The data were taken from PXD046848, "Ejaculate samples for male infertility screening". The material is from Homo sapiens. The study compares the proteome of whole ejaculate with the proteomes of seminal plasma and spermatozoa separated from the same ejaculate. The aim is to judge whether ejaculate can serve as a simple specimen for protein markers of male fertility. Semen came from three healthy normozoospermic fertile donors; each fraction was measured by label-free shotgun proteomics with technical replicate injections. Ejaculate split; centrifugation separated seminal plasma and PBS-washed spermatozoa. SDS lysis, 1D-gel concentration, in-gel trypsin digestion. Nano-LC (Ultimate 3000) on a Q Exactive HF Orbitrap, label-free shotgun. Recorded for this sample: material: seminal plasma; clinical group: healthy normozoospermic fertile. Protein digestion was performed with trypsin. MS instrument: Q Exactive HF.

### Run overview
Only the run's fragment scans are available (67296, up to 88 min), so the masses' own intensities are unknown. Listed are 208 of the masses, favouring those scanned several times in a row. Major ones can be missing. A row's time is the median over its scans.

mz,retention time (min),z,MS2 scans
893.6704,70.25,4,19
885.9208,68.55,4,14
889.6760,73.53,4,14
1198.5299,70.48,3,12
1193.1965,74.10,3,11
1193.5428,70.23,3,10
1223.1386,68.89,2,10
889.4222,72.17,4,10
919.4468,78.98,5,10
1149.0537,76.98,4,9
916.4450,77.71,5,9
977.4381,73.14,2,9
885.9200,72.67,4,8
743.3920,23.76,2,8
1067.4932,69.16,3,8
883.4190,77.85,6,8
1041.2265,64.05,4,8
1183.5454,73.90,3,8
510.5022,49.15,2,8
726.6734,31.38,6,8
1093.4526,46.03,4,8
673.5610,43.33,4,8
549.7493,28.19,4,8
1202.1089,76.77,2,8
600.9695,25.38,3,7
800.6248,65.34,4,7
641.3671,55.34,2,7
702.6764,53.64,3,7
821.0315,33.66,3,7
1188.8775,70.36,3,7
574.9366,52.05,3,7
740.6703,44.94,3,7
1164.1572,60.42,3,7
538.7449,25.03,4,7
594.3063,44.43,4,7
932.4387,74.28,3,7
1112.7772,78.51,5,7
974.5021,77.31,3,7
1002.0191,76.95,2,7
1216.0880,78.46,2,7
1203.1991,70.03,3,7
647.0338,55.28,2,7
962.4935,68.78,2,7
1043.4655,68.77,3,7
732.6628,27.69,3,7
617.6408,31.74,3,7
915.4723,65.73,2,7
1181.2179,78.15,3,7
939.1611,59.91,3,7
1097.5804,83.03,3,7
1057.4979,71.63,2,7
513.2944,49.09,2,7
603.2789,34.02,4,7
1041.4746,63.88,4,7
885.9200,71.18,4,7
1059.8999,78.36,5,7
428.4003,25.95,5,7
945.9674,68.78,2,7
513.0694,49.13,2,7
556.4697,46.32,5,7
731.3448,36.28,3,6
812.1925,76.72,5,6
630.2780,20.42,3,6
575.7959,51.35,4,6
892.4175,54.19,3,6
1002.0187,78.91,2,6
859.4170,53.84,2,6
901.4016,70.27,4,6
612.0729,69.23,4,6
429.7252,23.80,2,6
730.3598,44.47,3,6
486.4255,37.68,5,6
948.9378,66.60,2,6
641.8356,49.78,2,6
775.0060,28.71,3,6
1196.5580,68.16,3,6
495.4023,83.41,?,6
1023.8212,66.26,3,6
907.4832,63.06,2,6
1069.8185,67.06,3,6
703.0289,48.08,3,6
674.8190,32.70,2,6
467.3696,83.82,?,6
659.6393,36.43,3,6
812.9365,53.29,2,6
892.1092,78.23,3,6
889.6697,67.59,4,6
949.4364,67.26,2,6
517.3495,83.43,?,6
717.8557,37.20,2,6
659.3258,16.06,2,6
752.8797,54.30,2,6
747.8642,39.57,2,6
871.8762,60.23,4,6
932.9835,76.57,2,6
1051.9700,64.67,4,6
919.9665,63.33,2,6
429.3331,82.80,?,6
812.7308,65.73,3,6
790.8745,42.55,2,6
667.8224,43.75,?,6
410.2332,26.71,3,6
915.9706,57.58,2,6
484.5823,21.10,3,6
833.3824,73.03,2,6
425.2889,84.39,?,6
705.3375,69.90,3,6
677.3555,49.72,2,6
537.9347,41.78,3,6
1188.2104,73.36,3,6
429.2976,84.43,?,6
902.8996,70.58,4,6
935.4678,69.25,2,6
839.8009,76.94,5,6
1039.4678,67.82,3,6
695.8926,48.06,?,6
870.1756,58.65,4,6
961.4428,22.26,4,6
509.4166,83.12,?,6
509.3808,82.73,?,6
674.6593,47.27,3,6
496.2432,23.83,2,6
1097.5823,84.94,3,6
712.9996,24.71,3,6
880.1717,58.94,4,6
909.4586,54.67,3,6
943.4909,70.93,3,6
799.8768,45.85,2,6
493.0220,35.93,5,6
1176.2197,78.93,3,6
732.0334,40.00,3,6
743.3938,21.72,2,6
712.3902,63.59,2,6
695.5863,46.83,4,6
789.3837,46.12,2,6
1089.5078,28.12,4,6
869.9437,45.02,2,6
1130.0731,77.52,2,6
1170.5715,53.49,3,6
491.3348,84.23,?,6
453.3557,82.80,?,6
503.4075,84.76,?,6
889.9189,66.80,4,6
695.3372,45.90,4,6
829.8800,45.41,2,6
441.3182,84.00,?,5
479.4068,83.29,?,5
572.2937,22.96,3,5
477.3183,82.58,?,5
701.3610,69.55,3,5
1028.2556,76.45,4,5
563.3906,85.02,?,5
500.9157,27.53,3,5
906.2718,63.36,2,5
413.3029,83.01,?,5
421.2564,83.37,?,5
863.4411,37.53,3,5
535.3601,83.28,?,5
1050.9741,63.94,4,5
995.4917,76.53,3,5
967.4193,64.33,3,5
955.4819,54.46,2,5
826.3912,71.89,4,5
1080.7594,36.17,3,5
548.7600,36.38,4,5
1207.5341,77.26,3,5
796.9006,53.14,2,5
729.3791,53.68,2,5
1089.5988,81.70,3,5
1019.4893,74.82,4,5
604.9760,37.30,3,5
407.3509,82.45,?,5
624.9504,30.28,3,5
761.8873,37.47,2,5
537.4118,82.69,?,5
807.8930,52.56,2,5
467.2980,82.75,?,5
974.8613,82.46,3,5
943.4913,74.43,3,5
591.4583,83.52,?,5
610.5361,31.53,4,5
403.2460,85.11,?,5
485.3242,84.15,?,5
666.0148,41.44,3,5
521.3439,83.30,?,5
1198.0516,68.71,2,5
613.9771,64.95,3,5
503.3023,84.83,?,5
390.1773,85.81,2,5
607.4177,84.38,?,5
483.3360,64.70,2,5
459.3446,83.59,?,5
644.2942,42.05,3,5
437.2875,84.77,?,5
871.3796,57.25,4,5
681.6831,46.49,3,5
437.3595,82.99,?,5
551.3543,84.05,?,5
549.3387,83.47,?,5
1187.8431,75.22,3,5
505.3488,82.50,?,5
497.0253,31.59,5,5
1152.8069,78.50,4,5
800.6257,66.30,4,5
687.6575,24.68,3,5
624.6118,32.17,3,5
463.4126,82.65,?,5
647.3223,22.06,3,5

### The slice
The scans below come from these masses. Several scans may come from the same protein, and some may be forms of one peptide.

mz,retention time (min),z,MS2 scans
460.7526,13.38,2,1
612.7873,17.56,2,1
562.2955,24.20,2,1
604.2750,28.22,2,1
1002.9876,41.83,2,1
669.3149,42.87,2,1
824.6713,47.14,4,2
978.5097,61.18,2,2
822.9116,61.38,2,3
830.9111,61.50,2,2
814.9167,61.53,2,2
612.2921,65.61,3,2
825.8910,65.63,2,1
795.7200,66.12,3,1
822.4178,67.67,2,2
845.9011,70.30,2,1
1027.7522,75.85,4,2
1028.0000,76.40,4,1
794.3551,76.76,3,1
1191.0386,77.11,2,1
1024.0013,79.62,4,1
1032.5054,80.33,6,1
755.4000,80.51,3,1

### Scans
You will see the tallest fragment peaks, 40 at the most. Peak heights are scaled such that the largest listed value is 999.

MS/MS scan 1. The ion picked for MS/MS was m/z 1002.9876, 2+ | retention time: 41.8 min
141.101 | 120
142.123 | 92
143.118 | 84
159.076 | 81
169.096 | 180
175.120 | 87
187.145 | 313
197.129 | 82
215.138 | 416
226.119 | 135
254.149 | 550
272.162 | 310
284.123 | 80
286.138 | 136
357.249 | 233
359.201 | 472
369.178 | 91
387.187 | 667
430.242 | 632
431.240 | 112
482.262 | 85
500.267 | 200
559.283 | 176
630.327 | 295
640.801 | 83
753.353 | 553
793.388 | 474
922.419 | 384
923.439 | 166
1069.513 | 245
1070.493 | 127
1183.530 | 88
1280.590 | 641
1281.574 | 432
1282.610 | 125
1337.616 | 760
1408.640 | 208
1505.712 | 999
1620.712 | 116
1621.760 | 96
Peptide matches:
  ITGLDPAGPNFEYAEAPSR, confident
Source protein: Lipoprotein lipase (LPL, P06858)
Labelled peaks: 175.120 is y1, 359.201 is y3, 430.242 is y4, 559.283 is y5, 630.327 is y6, 793.388 is y7, 922.419 is y8, 1069.513 is y9, 1183.530 is y10, 1280.590 is y11, 640.801 is y11^2+, 1337.616 is y12, 1408.640 is y13, 1505.712 is y14, 753.353 is y14^2+, 1620.712 is y15, 215.138 is b2, 272.162 is b3, 500.267 is b5, 197.129 is b2-H2O, 254.149 is b3-H2O, 482.262 is b5-H2O, 187.145 is a2, 141.101 is PA-CO internal, 159.076 is TG internal, 169.096 is PA internal, 226.119 is PAG internal, 284.123 is DPA internal, 286.138 is GLD internal, 369.178 is AEAP internal, 387.187 is TGLD internal

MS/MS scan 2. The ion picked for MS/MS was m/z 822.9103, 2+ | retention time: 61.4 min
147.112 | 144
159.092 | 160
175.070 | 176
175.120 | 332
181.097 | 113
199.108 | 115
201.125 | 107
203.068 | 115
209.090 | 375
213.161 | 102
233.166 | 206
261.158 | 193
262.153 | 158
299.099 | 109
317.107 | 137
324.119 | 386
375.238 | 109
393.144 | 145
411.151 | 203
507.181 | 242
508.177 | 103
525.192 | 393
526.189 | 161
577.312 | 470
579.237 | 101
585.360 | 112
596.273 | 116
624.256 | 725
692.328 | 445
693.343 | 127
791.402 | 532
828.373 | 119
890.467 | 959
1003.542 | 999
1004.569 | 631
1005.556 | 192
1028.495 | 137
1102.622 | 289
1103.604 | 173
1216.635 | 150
Peptide matches:
  EPDSNVIVVDW(ox)LSR, probable
Source protein: Lipoprotein lipase (LPL, P06858)
Labelled peaks: 175.120 is y1, 262.153 is y2, 375.238 is y3, 577.312 is y4, 692.328 is y5, 791.402 is y6, 890.467 is y7, 1003.542 is y8, 1102.622 is y9, 209.090 is b2-H2O, 324.119 is b3-H2O, 411.151 is b4-H2O, 525.192 is b5-H2O, 624.256 is b6-H2O, 199.108 is a2, 213.161 is VI internal, 299.099 is DSN-H2O internal, 317.107 is DSN internal, 159.092 is W immonium

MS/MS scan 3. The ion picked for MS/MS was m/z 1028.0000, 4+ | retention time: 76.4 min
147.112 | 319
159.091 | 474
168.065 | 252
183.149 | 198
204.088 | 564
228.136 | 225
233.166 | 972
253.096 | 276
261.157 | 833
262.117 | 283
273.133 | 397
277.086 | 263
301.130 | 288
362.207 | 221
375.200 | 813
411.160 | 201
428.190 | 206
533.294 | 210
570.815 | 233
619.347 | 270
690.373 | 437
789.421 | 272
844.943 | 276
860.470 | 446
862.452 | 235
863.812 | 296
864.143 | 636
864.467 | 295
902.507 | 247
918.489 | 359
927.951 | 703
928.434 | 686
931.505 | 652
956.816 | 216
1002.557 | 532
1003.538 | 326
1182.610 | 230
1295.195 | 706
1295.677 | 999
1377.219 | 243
Peptide matches:
  FINWM(ox)EEEFNYPLDN(deam)VHLLGYSLGAHAAGIAGSLTNK, unlikely
  FINW(ox)MEEEFNYPLDN(deam)VHLLGYSLGAHAAGIAGSLTNK, unlikely
  FINWM(ox)EEEFN(deam)YPLDNVHLLGYSLGAHAAGIAGSLTNK, unlikely
  FINWM(ox)EEEFNYPLDNVHLLGYSLGAHAAGIAGSLTNK with an M+1 precursor, unlikely
Source protein: Lipoprotein lipase (LPL, P06858), if the peptide is right
Labelled peaks (best match): 147.112 is y1, 362.207 is y3, 619.347 is y6, 690.373 is y7, 860.470 is y9, 931.505 is y10, 1002.557 is y11, 1295.677 is y26^2+, 1377.219 is y27^2+, 918.489 is y27^3+, 261.157 is b2, 375.200 is b3, 233.166 is a2, 262.117 is FN internal, 273.133 is NW-CO internal, 277.086 is M(ox)E internal, 301.130 is NW internal, 159.091 is W immonium

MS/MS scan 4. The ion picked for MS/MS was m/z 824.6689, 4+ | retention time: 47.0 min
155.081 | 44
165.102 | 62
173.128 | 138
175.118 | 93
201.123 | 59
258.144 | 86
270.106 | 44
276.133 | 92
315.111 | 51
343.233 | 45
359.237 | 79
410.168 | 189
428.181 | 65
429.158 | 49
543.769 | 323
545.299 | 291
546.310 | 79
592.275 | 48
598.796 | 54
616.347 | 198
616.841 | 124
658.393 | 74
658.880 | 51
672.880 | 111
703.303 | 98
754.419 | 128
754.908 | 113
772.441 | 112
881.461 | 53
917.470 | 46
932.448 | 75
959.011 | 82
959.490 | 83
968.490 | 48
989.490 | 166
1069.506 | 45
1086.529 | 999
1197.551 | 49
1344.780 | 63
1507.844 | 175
Peptide matches:
  SIGIQKPVGHVDIYPN(deam)GGTFQPGC(cam)NIGEAIR, likely
Source protein: Lipoprotein lipase (LPL, P06858), if the peptide is right
Labelled peaks: 175.118 is y1, 359.237 is y3, 545.299 is y5, 658.393 is y6, 772.441 is y7, 932.448 is y8, 989.490 is y9, 1086.529 is y10, 543.769 is y10^2+, 201.123 is b2, 258.144 is b3, 616.347 is b12^2+, 1344.780 is b13, 672.880 is b13^2+, 1507.844 is b14, 754.419 is b14^2+, 917.470 is b18^2+, 1069.506 is y10-NH3, 1197.551 is y11-NH3, 598.796 is y11-H2O^2+, 959.011 is b19-H2O^2+, 959.490 is b19-NH3^2+, 173.128 is a2, 155.081 is PG internal, 270.106 is PN(deam)G internal, 276.133 is FQ internal, 315.111 is PGC(cam) internal

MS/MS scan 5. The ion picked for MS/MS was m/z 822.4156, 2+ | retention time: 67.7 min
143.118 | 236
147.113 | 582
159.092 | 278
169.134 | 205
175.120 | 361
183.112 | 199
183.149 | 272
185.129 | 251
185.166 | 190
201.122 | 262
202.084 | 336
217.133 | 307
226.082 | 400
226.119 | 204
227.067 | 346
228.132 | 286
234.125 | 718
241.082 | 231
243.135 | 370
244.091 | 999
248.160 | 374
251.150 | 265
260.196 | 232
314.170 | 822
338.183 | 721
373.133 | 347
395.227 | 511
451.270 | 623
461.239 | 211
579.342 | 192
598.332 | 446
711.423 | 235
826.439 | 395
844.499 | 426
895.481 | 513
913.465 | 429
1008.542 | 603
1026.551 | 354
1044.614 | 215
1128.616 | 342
Peptide matches:
  SIHLFIDSLLNEEN, confident
Source protein: Lipoprotein lipase (LPL, P06858)
Labelled peaks: 201.122 is b2, 338.183 is b3, 451.270 is b4, 598.332 is b5, 711.423 is b6, 826.439 is b7, 913.465 is b8, 1026.551 is b9, 244.091 is y2-H2O, 373.133 is y3-H2O, 183.112 is b2-H2O, 895.481 is b8-H2O, 1008.542 is b9-H2O, 228.132 is LN internal, 251.150 is IH internal

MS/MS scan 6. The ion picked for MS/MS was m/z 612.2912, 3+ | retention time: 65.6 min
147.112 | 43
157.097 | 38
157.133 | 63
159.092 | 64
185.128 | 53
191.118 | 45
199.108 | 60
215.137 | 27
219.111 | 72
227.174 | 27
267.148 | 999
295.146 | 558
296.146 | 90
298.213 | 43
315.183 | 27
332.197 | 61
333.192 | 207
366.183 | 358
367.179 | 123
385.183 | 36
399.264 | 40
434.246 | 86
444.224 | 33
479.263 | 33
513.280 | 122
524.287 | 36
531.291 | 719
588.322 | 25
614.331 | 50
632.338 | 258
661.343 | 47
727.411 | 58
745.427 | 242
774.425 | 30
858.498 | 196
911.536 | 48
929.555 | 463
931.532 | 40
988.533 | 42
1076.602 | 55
Peptide matches:
  SPDDADFVDVLHTFTR, likely
Source protein: Lipoprotein lipase (LPL, P06858), if the peptide is right
Labelled peaks: 524.287 is y4, 661.343 is y5, 774.425 is y6, 988.533 is y8, 157.097 is a2

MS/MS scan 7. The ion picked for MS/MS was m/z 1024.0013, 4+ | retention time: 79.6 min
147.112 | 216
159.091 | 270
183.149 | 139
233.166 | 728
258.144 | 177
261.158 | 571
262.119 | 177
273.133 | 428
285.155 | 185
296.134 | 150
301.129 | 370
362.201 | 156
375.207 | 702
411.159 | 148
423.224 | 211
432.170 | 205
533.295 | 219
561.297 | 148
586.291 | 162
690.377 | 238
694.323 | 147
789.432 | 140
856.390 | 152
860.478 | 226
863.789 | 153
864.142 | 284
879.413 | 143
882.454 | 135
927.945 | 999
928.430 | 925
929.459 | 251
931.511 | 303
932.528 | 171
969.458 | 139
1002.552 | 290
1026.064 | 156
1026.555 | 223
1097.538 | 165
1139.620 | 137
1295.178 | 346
Peptide matches:
  FINWMEEEFN(deam)YPLDNVHLLGYSLGAHAAGIAGSLTNK, unlikely
  FINWMEEEFNYPLDNVHLLGYSLGAHAAGIAGSLTNK with an M+1 precursor, unlikely
  FIN(deam)WMEEEFNYPLDNVHLLGYSLGAHAAGIAGSLTNK, unlikely
  FINWMEEEFNYPLDN(deam)VHLLGYSLGAHAAGIAGSLTNK, unlikely
Source protein: Lipoprotein lipase (LPL, P06858)
Labelled peaks (best match): 147.112 is y1, 362.201 is y3, 690.377 is y7, 860.478 is y9, 931.511 is y10, 1002.552 is y11, 1139.620 is y12, 423.224 is y14^3+, 1026.064 is y21^2+, 1295.178 is y26^2+, 863.789 is y26^3+, 261.158 is b2, 375.207 is b3, 561.297 is y12-H2O^2+, 233.166 is a2, 258.144 is SLG internal, 273.133 is NW-CO internal, 301.129 is NW internal, 432.170 is NWM internal, 159.091 is W immonium

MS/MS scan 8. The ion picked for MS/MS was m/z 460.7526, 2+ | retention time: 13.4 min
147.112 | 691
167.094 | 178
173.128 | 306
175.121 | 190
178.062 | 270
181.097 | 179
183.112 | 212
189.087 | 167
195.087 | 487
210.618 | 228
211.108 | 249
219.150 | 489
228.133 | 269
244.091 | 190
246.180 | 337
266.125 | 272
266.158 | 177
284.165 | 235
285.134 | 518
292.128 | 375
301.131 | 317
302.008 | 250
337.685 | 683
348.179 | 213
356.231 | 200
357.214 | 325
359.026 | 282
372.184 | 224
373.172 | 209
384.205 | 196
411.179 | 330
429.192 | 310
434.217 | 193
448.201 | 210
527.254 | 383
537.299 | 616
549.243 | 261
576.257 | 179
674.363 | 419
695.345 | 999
Peptide matches:
  VFHYQVK, probable
Source protein: Lipoprotein lipase (LPL, P06858)
Labelled peaks: 147.112 is y1, 246.180 is y2, 537.299 is y4, 674.363 is y5, 337.685 is y5^2+, 384.205 is b3, 356.231 is y3-H2O, 357.214 is y3-NH3, 219.150 is a2, 448.201 is FHY internal, 576.257 is FHYQ internal

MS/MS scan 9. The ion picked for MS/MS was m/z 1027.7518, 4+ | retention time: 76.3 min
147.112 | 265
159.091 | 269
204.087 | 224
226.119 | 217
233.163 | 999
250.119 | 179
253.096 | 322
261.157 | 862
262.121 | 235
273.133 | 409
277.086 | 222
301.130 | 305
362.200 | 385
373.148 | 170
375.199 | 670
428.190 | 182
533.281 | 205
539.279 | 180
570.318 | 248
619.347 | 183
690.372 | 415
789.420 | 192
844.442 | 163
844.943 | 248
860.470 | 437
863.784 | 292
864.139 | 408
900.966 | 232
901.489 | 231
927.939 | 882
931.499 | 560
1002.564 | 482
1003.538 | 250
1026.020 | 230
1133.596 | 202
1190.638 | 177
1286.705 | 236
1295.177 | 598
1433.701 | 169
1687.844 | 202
Peptide matches:
  FINWM(ox)EEEFNYPLDNVHLLGYSLGAHAAGIAGSLTNK, probable
Source protein: Lipoprotein lipase (LPL, P06858)
Labelled peaks: 147.112 is y1, 362.200 is y3, 619.347 is y6, 690.372 is y7, 860.470 is y9, 931.499 is y10, 1002.564 is y11, 570.318 is y12^2+, 1687.844 is y18, 844.442 is y18^2+, 900.966 is y19^2+, 1295.177 is y26^2+, 863.784 is y26^3+, 261.157 is b2, 375.199 is b3, 233.163 is a2, 539.279 is PLDNV internal, 159.091 is W immonium, 844.943 is y18^2+ 13C

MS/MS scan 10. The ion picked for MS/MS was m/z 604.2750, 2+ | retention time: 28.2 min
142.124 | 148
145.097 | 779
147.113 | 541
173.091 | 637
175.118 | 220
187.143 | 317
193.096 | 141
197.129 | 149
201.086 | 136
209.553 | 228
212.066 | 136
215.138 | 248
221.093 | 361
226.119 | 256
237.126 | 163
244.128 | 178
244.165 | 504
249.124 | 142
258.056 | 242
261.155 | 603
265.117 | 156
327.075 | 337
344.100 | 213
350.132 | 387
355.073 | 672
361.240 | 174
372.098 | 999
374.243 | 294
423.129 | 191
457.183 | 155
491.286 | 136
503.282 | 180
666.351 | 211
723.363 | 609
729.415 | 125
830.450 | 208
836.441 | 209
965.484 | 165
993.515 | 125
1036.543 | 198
Peptide matches:
  C(cam)N(-nh3)NLGYEINK, possible
  C(cam)NN(-nh3)LGYEINK, unlikely
Source protein: Lipoprotein lipase (LPL, P06858), if the peptide is right
Labelled peaks (best match): 147.113 is y1, 261.155 is y2, 374.243 is y3, 503.282 is y4, 666.351 is y5, 723.363 is y6, 836.441 is y7, 258.056 is b2, 372.098 is b3, 244.128 is y2-NH3, 355.073 is b3-NH3, 344.100 is a3, 193.096 is GY-CO internal, 212.066 is N(-nh3)N internal, 221.093 is GY internal, 350.132 is GYE internal

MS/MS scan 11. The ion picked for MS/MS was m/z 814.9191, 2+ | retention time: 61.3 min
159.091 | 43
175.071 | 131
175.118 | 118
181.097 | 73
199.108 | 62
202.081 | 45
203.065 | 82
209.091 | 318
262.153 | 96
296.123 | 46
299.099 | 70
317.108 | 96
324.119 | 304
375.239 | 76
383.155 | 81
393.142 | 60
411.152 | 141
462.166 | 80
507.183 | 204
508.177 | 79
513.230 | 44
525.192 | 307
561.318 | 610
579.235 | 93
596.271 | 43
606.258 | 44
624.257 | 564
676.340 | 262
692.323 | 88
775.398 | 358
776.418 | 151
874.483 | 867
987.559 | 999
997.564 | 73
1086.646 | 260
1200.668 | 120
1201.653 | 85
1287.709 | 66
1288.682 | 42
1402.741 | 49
Compared with scan 2, this peptide measures about 15.98 Da lighter. The peaks in common include that scan's y1, y2 and y3. Moved by the same mass: that scan's y4 to 561.318, y5 to 676.340, y7 to 874.483, y8 to 987.559, y9 to 1086.646.
Peptide matches:
  EPDSNVIVVDWLSR, confident
Source protein: Lipoprotein lipase (LPL, P06858)
Labelled peaks: 175.118 is y1, 262.153 is y2, 375.239 is y3, 561.318 is y4, 676.340 is y5, 775.398 is y6, 874.483 is y7, 987.559 is y8, 1086.646 is y9, 1200.668 is y10, 1287.709 is y11, 1402.741 is y12, 209.091 is b2-H2O, 324.119 is b3-H2O, 411.152 is b4-H2O, 525.192 is b5-H2O, 624.257 is b6-H2O, 199.108 is a2, 175.071 is DS-CO internal, 202.081 is SN internal, 203.065 is DS internal, 513.230 is PDSNV internal, 159.091 is W immonium

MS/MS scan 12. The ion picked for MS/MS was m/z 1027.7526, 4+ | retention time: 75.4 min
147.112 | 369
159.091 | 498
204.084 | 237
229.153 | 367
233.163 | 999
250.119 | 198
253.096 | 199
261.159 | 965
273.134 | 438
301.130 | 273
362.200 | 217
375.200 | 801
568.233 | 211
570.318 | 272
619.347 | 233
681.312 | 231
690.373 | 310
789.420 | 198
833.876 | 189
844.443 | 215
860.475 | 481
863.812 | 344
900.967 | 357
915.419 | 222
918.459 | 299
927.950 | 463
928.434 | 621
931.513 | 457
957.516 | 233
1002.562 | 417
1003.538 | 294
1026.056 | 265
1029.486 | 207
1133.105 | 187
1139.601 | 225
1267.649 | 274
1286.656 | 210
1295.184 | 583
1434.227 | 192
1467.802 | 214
The same precursor as scan 9. The peaks in common include scan 9's y7, y9, y10, y11, y12^2+, y18^2+, y19^2+ and y26^2+.
Peptide matches:
  FINWM(ox)EEEFNYPLDNVHLLGYSLGAHAAGIAGSLTNK, probable
Source protein: Lipoprotein lipase (LPL, P06858)
Labelled peaks: 147.112 is y1, 362.200 is y3, 619.347 is y6, 690.373 is y7, 860.475 is y9, 931.513 is y10, 1002.562 is y11, 1139.601 is y12, 570.318 is y12^2+, 1267.649 is y14, 1467.802 is y16, 844.443 is y18^2+, 900.967 is y19^2+, 957.516 is y20^2+, 1026.056 is y21^2+, 1295.184 is y26^2+, 863.812 is y26^3+, 261.159 is b2, 375.200 is b3, 1286.656 is y26-NH3^2+, 233.163 is a2, 273.134 is NW-CO internal, 301.130 is NW internal, 159.091 is W immonium

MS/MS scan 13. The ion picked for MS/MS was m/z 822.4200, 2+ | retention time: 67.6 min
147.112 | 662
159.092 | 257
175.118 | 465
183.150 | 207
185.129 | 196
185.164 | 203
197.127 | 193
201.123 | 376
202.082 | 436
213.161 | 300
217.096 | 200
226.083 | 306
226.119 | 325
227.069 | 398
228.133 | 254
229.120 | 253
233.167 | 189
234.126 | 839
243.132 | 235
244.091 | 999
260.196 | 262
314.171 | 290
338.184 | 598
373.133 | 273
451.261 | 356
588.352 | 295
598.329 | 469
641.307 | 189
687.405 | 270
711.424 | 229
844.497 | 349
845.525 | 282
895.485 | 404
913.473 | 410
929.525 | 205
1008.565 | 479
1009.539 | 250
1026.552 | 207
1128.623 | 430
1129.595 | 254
Same precursor as scan 5 and at about the same time. Shared peaks include scan 5's b2, b3, b4, b5, b6, b8 and b9.
Peptide matches:
  SIHLFIDSLLNEEN, confident
Source protein: Lipoprotein lipase (LPL, P06858)
Labelled peaks: 201.123 is b2, 338.184 is b3, 451.261 is b4, 598.329 is b5, 711.424 is b6, 913.473 is b8, 1026.552 is b9, 244.091 is y2-H2O, 373.133 is y3-H2O, 895.485 is b8-H2O, 1008.565 is b9-H2O

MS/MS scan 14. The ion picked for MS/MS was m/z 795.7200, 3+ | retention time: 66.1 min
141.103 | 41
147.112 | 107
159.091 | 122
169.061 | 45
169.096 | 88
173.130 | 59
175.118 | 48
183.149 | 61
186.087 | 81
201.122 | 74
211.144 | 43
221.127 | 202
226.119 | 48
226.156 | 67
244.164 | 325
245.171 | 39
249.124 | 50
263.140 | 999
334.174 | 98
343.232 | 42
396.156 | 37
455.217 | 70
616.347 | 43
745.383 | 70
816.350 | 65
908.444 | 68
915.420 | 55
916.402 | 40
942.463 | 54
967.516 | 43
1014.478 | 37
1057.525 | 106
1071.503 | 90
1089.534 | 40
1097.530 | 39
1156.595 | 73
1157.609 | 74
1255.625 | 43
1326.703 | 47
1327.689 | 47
Peptide matches:
  TFM(ox)VIHGWTVTGMYESWVPK, probable
Source protein: Lipoprotein lipase (LPL, P06858)
Labelled peaks: 147.112 is y1, 244.164 is y2, 343.232 is y3, 616.347 is y5, 908.444 is y7, 249.124 is b2, 396.156 is b3, 745.383 is b6, 1089.534 is b9, 1071.503 is b18^2+, 226.156 is y2-H2O, 221.127 is a2, 159.091 is W immonium

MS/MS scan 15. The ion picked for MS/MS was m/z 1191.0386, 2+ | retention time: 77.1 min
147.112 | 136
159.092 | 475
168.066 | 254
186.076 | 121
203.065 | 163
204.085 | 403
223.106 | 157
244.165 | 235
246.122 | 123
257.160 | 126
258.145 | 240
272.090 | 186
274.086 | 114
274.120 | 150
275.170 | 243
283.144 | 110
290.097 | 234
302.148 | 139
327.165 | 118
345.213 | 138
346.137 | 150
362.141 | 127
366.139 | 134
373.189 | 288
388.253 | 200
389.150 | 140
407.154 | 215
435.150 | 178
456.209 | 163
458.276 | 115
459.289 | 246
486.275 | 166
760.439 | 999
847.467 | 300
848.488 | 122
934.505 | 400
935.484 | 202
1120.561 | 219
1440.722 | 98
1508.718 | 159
Peptide matches:
  SDSYFSWSDWWSSPGFAIQK, probable
Source protein: Lipoprotein lipase (LPL, P06858)
Labelled peaks: 147.112 is y1, 275.170 is y2, 388.253 is y3, 459.289 is y4, 760.439 is y7, 847.467 is y8, 934.505 is y9, 1120.561 is y10, 1508.718 is y13, 203.065 is b2, 290.097 is b3, 257.160 is y2-H2O, 258.145 is y2-NH3, 272.090 is b3-H2O, 435.150 is b4-H2O, 246.122 is SW-CO internal, 274.120 is SW internal, 302.148 is PGF internal, 159.092 is W immonium

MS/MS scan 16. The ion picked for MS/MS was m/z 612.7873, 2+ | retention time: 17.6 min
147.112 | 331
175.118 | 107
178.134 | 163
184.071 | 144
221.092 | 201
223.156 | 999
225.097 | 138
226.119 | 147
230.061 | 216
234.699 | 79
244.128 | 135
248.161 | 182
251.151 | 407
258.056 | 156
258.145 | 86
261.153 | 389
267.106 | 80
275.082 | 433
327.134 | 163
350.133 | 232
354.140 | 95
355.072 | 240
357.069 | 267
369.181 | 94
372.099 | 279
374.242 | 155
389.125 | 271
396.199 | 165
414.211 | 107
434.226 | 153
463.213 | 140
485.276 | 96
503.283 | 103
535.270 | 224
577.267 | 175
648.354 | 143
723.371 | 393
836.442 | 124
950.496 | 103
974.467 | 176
Peptide matches:
  C(cam)NNLGYEINK, confident
Source protein: Lipoprotein lipase (LPL, P06858)
Labelled peaks: 147.112 is y1, 261.153 is y2, 374.242 is y3, 503.283 is y4, 723.371 is y6, 836.442 is y7, 950.496 is y8, 275.082 is b2, 389.125 is b3, 244.128 is y2-NH3, 485.276 is y4-H2O, 258.056 is b2-NH3, 372.099 is b3-NH3, 350.133 is GYE internal

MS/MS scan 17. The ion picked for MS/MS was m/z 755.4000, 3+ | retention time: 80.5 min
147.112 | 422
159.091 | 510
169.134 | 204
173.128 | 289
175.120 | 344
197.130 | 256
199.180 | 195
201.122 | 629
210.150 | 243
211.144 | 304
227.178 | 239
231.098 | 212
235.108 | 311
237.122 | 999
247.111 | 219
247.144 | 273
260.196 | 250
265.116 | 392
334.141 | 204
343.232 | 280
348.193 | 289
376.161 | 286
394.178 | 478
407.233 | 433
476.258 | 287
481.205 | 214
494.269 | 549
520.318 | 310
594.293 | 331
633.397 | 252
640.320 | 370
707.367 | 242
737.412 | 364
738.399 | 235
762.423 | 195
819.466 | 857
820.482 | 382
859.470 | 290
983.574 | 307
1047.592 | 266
Peptide matches:
  TYSFLIYTEVDIGELLM(ox)LK, probable
Source protein: Lipoprotein lipase (LPL, P06858)
Labelled peaks: 147.112 is y1, 260.196 is y2, 407.233 is y3, 520.318 is y4, 633.397 is y5, 819.466 is y7, 1047.592 is y9, 265.116 is b2, 343.232 is y3-CH4SO, 983.574 is y9-CH4SO, 247.111 is b2-H2O, 334.141 is b3-H2O, 481.205 is b4-H2O, 594.293 is b5-H2O, 707.367 is b6-H2O, 237.122 is a2, 348.193 is SFL internal

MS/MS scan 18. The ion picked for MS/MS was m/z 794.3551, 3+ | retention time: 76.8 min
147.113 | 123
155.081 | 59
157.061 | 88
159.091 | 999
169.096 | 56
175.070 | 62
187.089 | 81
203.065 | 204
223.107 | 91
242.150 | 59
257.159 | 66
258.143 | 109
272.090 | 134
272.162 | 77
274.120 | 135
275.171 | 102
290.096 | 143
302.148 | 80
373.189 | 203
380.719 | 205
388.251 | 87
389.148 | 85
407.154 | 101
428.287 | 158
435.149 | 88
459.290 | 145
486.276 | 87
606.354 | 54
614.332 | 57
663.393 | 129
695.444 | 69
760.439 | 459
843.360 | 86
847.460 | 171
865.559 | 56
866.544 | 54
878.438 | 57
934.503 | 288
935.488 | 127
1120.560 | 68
Same neutral mass as scan 15, in a different charge state and at about the same time. Recurring here: that scan's y1, y2, y3, y4, y7, y8, y9 and y10.
Peptide matches:
  SDSYFSWSDWWSSPGFAIQK, confident
Source protein: Lipoprotein lipase (LPL, P06858)
Labelled peaks: 147.113 is y1, 275.171 is y2, 388.251 is y3, 459.290 is y4, 606.354 is y5, 663.393 is y6, 760.439 is y7, 380.719 is y7^2+, 847.460 is y8, 934.503 is y9, 1120.560 is y10, 203.065 is b2, 290.096 is b3, 257.159 is y2-H2O, 258.143 is y2-NH3, 272.090 is b3-H2O, 435.149 is b4-H2O, 175.070 is a2, 155.081 is PG internal, 242.150 is IQ internal, 302.148 is PGF internal, 159.091 is W immonium

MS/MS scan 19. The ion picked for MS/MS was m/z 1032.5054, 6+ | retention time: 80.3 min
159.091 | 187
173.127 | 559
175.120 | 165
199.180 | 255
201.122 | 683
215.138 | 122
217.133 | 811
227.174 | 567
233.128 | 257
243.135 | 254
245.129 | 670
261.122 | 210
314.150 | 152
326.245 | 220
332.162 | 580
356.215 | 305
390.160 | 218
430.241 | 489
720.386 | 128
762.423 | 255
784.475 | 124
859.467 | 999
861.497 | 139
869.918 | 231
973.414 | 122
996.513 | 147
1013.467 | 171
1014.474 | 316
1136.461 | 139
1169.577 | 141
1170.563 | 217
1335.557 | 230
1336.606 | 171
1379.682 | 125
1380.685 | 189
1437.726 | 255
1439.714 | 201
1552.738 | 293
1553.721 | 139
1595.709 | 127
Peptide matches: no confident match

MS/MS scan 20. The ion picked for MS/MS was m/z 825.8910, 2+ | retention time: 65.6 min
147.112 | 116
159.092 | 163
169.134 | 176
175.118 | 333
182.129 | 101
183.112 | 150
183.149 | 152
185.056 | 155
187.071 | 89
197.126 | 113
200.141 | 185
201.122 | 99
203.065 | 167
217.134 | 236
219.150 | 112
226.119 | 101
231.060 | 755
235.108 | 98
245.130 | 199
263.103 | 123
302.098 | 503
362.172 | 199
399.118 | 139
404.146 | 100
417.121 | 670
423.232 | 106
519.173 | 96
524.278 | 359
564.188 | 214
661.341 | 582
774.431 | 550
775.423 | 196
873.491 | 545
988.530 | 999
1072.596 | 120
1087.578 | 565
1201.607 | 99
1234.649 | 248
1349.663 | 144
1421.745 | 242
Peptide matches:
  DDADFVDVLHTFTR, confident
Source protein: Lipoprotein lipase (LPL, P06858)
Labelled peaks: 175.118 is y1, 423.232 is y3, 524.278 is y4, 661.341 is y5, 774.431 is y6, 873.491 is y7, 988.530 is y8, 1087.578 is y9, 1234.649 is y10, 1349.663 is y11, 231.060 is b2, 302.098 is b3, 417.121 is b4, 564.188 is b5, 399.118 is b4-H2O, 203.065 is a2, 187.071 is DA internal, 235.108 is DF-CO internal, 263.103 is DF internal, 362.172 is DFV internal

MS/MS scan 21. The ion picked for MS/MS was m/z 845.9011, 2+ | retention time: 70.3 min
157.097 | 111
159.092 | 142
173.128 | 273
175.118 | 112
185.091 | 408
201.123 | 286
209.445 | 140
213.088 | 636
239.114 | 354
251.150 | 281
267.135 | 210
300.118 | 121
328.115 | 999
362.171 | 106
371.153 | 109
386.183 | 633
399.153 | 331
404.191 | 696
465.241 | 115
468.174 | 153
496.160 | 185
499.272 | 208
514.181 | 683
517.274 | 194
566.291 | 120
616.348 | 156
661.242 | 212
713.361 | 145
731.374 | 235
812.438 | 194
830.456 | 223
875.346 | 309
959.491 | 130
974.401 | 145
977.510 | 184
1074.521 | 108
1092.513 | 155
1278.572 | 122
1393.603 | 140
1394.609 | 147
Peptide matches:
  LSPDDADFVDVLHTF, confident
Source protein: Lipoprotein lipase (LPL, P06858)
Labelled peaks: 267.135 is y2, 404.191 is y3, 517.274 is y4, 616.348 is y5, 731.374 is y6, 830.456 is y7, 977.510 is y8, 1393.603 is y12, 201.123 is b2, 386.183 is y3-H2O, 499.272 is y4-H2O, 713.361 is y6-H2O, 812.438 is y7-H2O, 959.491 is y8-H2O, 1074.521 is y9-H2O, 173.128 is a2, 300.118 is SPD internal, 328.115 is PDD internal, 362.171 is DFV internal, 399.153 is PDDA internal, 514.181 is PDDAD internal, 661.242 is PDDADF internal, 1394.609 is y12 13C

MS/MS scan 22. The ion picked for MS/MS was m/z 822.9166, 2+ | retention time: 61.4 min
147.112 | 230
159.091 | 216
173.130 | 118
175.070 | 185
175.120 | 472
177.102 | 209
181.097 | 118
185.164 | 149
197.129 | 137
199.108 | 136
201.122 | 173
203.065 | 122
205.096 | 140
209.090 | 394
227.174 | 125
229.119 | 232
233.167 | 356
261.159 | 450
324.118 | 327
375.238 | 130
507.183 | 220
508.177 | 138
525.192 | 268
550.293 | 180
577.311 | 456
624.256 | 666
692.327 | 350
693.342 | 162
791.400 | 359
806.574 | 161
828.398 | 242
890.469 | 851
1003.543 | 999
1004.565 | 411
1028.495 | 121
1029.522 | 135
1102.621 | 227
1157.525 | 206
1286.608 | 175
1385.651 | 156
Same precursor as scan 2 and at about the same time. The peaks in common include scan 2's y1, y3, y4, y5, y6, y7, y8 and y9.
Peptide matches:
  EPDSNVIVVDW(ox)LSR, probable
Source protein: Lipoprotein lipase (LPL, P06858)
Labelled peaks: 175.120 is y1, 375.238 is y3, 577.311 is y4, 692.327 is y5, 791.400 is y6, 890.469 is y7, 1003.543 is y8, 1102.621 is y9, 209.090 is b2-H2O, 324.118 is b3-H2O, 525.192 is b5-H2O, 624.256 is b6-H2O, 199.108 is a2, 175.070 is DS-CO internal, 201.122 is LS internal, 203.065 is DS internal, 159.091 is W immonium

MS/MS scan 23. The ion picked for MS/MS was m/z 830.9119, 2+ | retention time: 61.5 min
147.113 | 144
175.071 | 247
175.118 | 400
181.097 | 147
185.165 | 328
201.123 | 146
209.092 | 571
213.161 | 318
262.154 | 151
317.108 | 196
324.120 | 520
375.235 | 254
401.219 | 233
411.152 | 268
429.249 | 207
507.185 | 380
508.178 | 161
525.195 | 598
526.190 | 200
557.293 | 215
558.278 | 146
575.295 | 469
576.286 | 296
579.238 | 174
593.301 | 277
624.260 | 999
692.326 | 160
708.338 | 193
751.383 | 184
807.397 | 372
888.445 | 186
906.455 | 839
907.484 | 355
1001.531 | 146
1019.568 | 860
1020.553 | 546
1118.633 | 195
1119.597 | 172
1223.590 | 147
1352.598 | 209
Compared with scan 11, the neutral mass is about 31.99 Da heavier. Shared peaks include scan 11's y1, y2 and y3. Moved by the same mass: scan 11's y4 to 593.301, y5 to 708.338, y6 to 807.397, y7 to 906.455, y9 to 1118.633.
Peptide matches:
  EPDSNVIVVDW(diox)LSR, probable
Source protein: Lipoprotein lipase (LPL, P06858)
Labelled peaks: 175.118 is y1, 262.154 is y2, 375.235 is y3, 593.301 is y4, 708.338 is y5, 807.397 is y6, 906.455 is y7, 1019.568 is y8, 1118.633 is y9, 575.295 is y4-H2O, 576.286 is y4-NH3, 888.445 is y7-H2O, 1001.531 is y8-H2O, 209.092 is b2-H2O, 324.120 is b3-H2O, 411.152 is b4-H2O, 525.195 is b5-H2O, 624.260 is b6-H2O, 185.165 is VI-CO internal, 201.123 is LS internal, 213.161 is VI internal, 317.108 is DSN internal

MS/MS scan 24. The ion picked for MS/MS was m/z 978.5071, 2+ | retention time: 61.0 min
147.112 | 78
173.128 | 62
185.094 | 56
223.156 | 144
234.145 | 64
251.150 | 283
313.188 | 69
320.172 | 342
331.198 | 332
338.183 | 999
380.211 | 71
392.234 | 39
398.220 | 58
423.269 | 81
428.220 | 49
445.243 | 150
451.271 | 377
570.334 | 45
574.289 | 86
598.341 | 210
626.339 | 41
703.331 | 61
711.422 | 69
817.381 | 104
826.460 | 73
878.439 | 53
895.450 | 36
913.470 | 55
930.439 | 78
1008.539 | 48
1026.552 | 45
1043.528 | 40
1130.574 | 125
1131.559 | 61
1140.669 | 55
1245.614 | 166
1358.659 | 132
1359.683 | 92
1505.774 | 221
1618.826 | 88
Relative to scan 13, this peptide measures about 312.17 Da heavier. The peaks in common include that scan's b3, b4, b5, b6, b8 and b9.
Peptide matches:
  SIHLFIDSLLNEENPSK, confident
Source protein: Lipoprotein lipase (LPL, P06858)
Labelled peaks: 147.112 is y1, 234.145 is y2, 331.198 is y3, 445.243 is y4, 574.289 is y5, 703.331 is y6, 817.381 is y7, 930.439 is y8, 1043.528 is y9, 1130.574 is y10, 1245.614 is y11, 1358.659 is y12, 1505.774 is y13, 1618.826 is y14, 878.439 is y15^2+, 338.183 is b3, 451.271 is b4, 598.341 is b5, 711.422 is b6, 826.460 is b7, 913.470 is b8, 1026.552 is b9, 570.334 is b10^2+, 313.188 is y3-H2O, 428.220 is y4-NH3, 320.172 is b3-H2O, 895.450 is b8-H2O, 1008.539 is b9-H2O, 173.128 is a2, 185.094 is PS internal, 223.156 is IH-CO internal, 251.150 is IH internal, 398.220 is HLF internal

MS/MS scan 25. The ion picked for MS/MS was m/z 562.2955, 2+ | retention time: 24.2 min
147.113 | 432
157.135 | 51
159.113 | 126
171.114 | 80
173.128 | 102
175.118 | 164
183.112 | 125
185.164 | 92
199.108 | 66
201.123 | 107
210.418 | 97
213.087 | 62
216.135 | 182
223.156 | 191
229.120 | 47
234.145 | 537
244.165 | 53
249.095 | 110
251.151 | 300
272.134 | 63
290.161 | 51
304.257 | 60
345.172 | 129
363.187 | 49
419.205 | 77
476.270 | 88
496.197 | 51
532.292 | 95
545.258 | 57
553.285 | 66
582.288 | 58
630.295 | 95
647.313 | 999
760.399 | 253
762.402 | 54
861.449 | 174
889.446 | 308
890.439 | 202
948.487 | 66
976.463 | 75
Peptide matches:
  RDFIDIESK with an M+1 precursor, confident
Source protein: Lipoprotein lipase (LPL, P06858)
Labelled peaks: 147.113 is y1, 234.145 is y2, 363.187 is y3, 476.270 is y4, 272.134 is b2, 419.205 is b3, 532.292 is b4, 647.313 is b5, 760.399 is b6, 889.446 is b7, 976.463 is b8, 216.135 is y2-H2O, 345.172 is y3-H2O, 630.295 is b5-NH3, 861.449 is a7, 553.285 is precursor-NH3^2+, 201.123 is ID-CO internal, 229.120 is ID internal

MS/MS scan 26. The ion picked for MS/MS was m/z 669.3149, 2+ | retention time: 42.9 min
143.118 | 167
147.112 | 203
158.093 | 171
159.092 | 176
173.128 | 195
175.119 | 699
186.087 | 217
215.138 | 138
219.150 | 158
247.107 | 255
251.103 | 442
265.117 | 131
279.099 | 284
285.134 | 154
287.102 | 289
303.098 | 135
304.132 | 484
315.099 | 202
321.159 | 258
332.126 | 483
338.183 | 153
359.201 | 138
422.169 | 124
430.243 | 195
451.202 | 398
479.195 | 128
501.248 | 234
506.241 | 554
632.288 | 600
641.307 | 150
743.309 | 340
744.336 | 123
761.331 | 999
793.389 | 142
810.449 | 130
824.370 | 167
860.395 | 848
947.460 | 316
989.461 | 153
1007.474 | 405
Peptide matches:
  GPNFEYAEAPSR, unlikely
Source protein: Lipoprotein lipase (LPL, P06858), if the peptide is right
Labelled peaks: 175.119 is y1, 359.201 is y3, 430.243 is y4, 793.389 is y7, 158.093 is y1-NH3, 632.288 is y11-NH3^2+, 761.331 is b7-H2O

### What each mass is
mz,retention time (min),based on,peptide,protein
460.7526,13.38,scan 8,VFHYQVK,LPL
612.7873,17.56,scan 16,C(cam)NNLGYEINK,LPL
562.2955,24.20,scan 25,RDFIDIESK with an M+1 precursor,LPL
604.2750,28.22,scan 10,C(cam)N(-nh3)NLGYEINK (only a guess),"LPL, if the peptide is right"
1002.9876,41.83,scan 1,ITGLDPAGPNFEYAEAPSR,LPL
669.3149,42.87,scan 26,GPNFEYAEAPSR (only a guess),"LPL, if the peptide is right"
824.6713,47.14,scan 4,SIGIQKPVGHVDIYPN(deam)GGTFQPGC(cam)NIGEAIR (uncertain),"LPL, if the peptide is right"
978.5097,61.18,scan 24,SIHLFIDSLLNEENPSK,LPL
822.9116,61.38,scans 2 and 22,EPDSNVIVVDW(ox)LSR,LPL
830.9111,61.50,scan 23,EPDSNVIVVDW(diox)LSR,LPL
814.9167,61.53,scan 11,EPDSNVIVVDWLSR,LPL
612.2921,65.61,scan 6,SPDDADFVDVLHTFTR (uncertain),"LPL, if the peptide is right"
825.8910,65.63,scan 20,DDADFVDVLHTFTR,LPL
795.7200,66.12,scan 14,TFM(ox)VIHGWTVTGMYESWVPK,LPL
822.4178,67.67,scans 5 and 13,SIHLFIDSLLNEEN,LPL
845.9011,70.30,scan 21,LSPDDADFVDVLHTF,LPL
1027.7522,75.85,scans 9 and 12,FINWM(ox)EEEFNYPLDNVHLLGYSLGAHAAGIAGSLTNK,LPL
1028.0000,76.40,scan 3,FINWM(ox)EEEFNYPLDN(deam)VHLLGYSLGAHAAGIAGSLTNK (only a guess),"LPL, if the peptide is right"
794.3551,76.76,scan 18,SDSYFSWSDWWSSPGFAIQK,LPL
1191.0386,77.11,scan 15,SDSYFSWSDWWSSPGFAIQK,LPL
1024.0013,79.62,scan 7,FINWMEEEFN(deam)YPLDNVHLLGYSLGAHAAGIAGSLTNK (uncertain),LPL
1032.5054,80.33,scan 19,unlabelled,-
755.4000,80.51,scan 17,TYSFLIYTEVDIGELLM(ox)LK,LPL

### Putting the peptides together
- Scans 1, 2, 5, 7, 8, 9, 11, 12, 13, 14, 15, 16, 17, 18, 20, 21, 22, 23, 24 and 25: 13 peptides of Lipoprotein lipase (LPL, P06858). These scans cover residues 32-40, 75-94, 103-116, 138-174, 179-214, 271-287, 310-319, 340-346, 388-406 and 411-430 of its 475 residues. Scans 3, 4, 6, 10 and 26 may belong here too.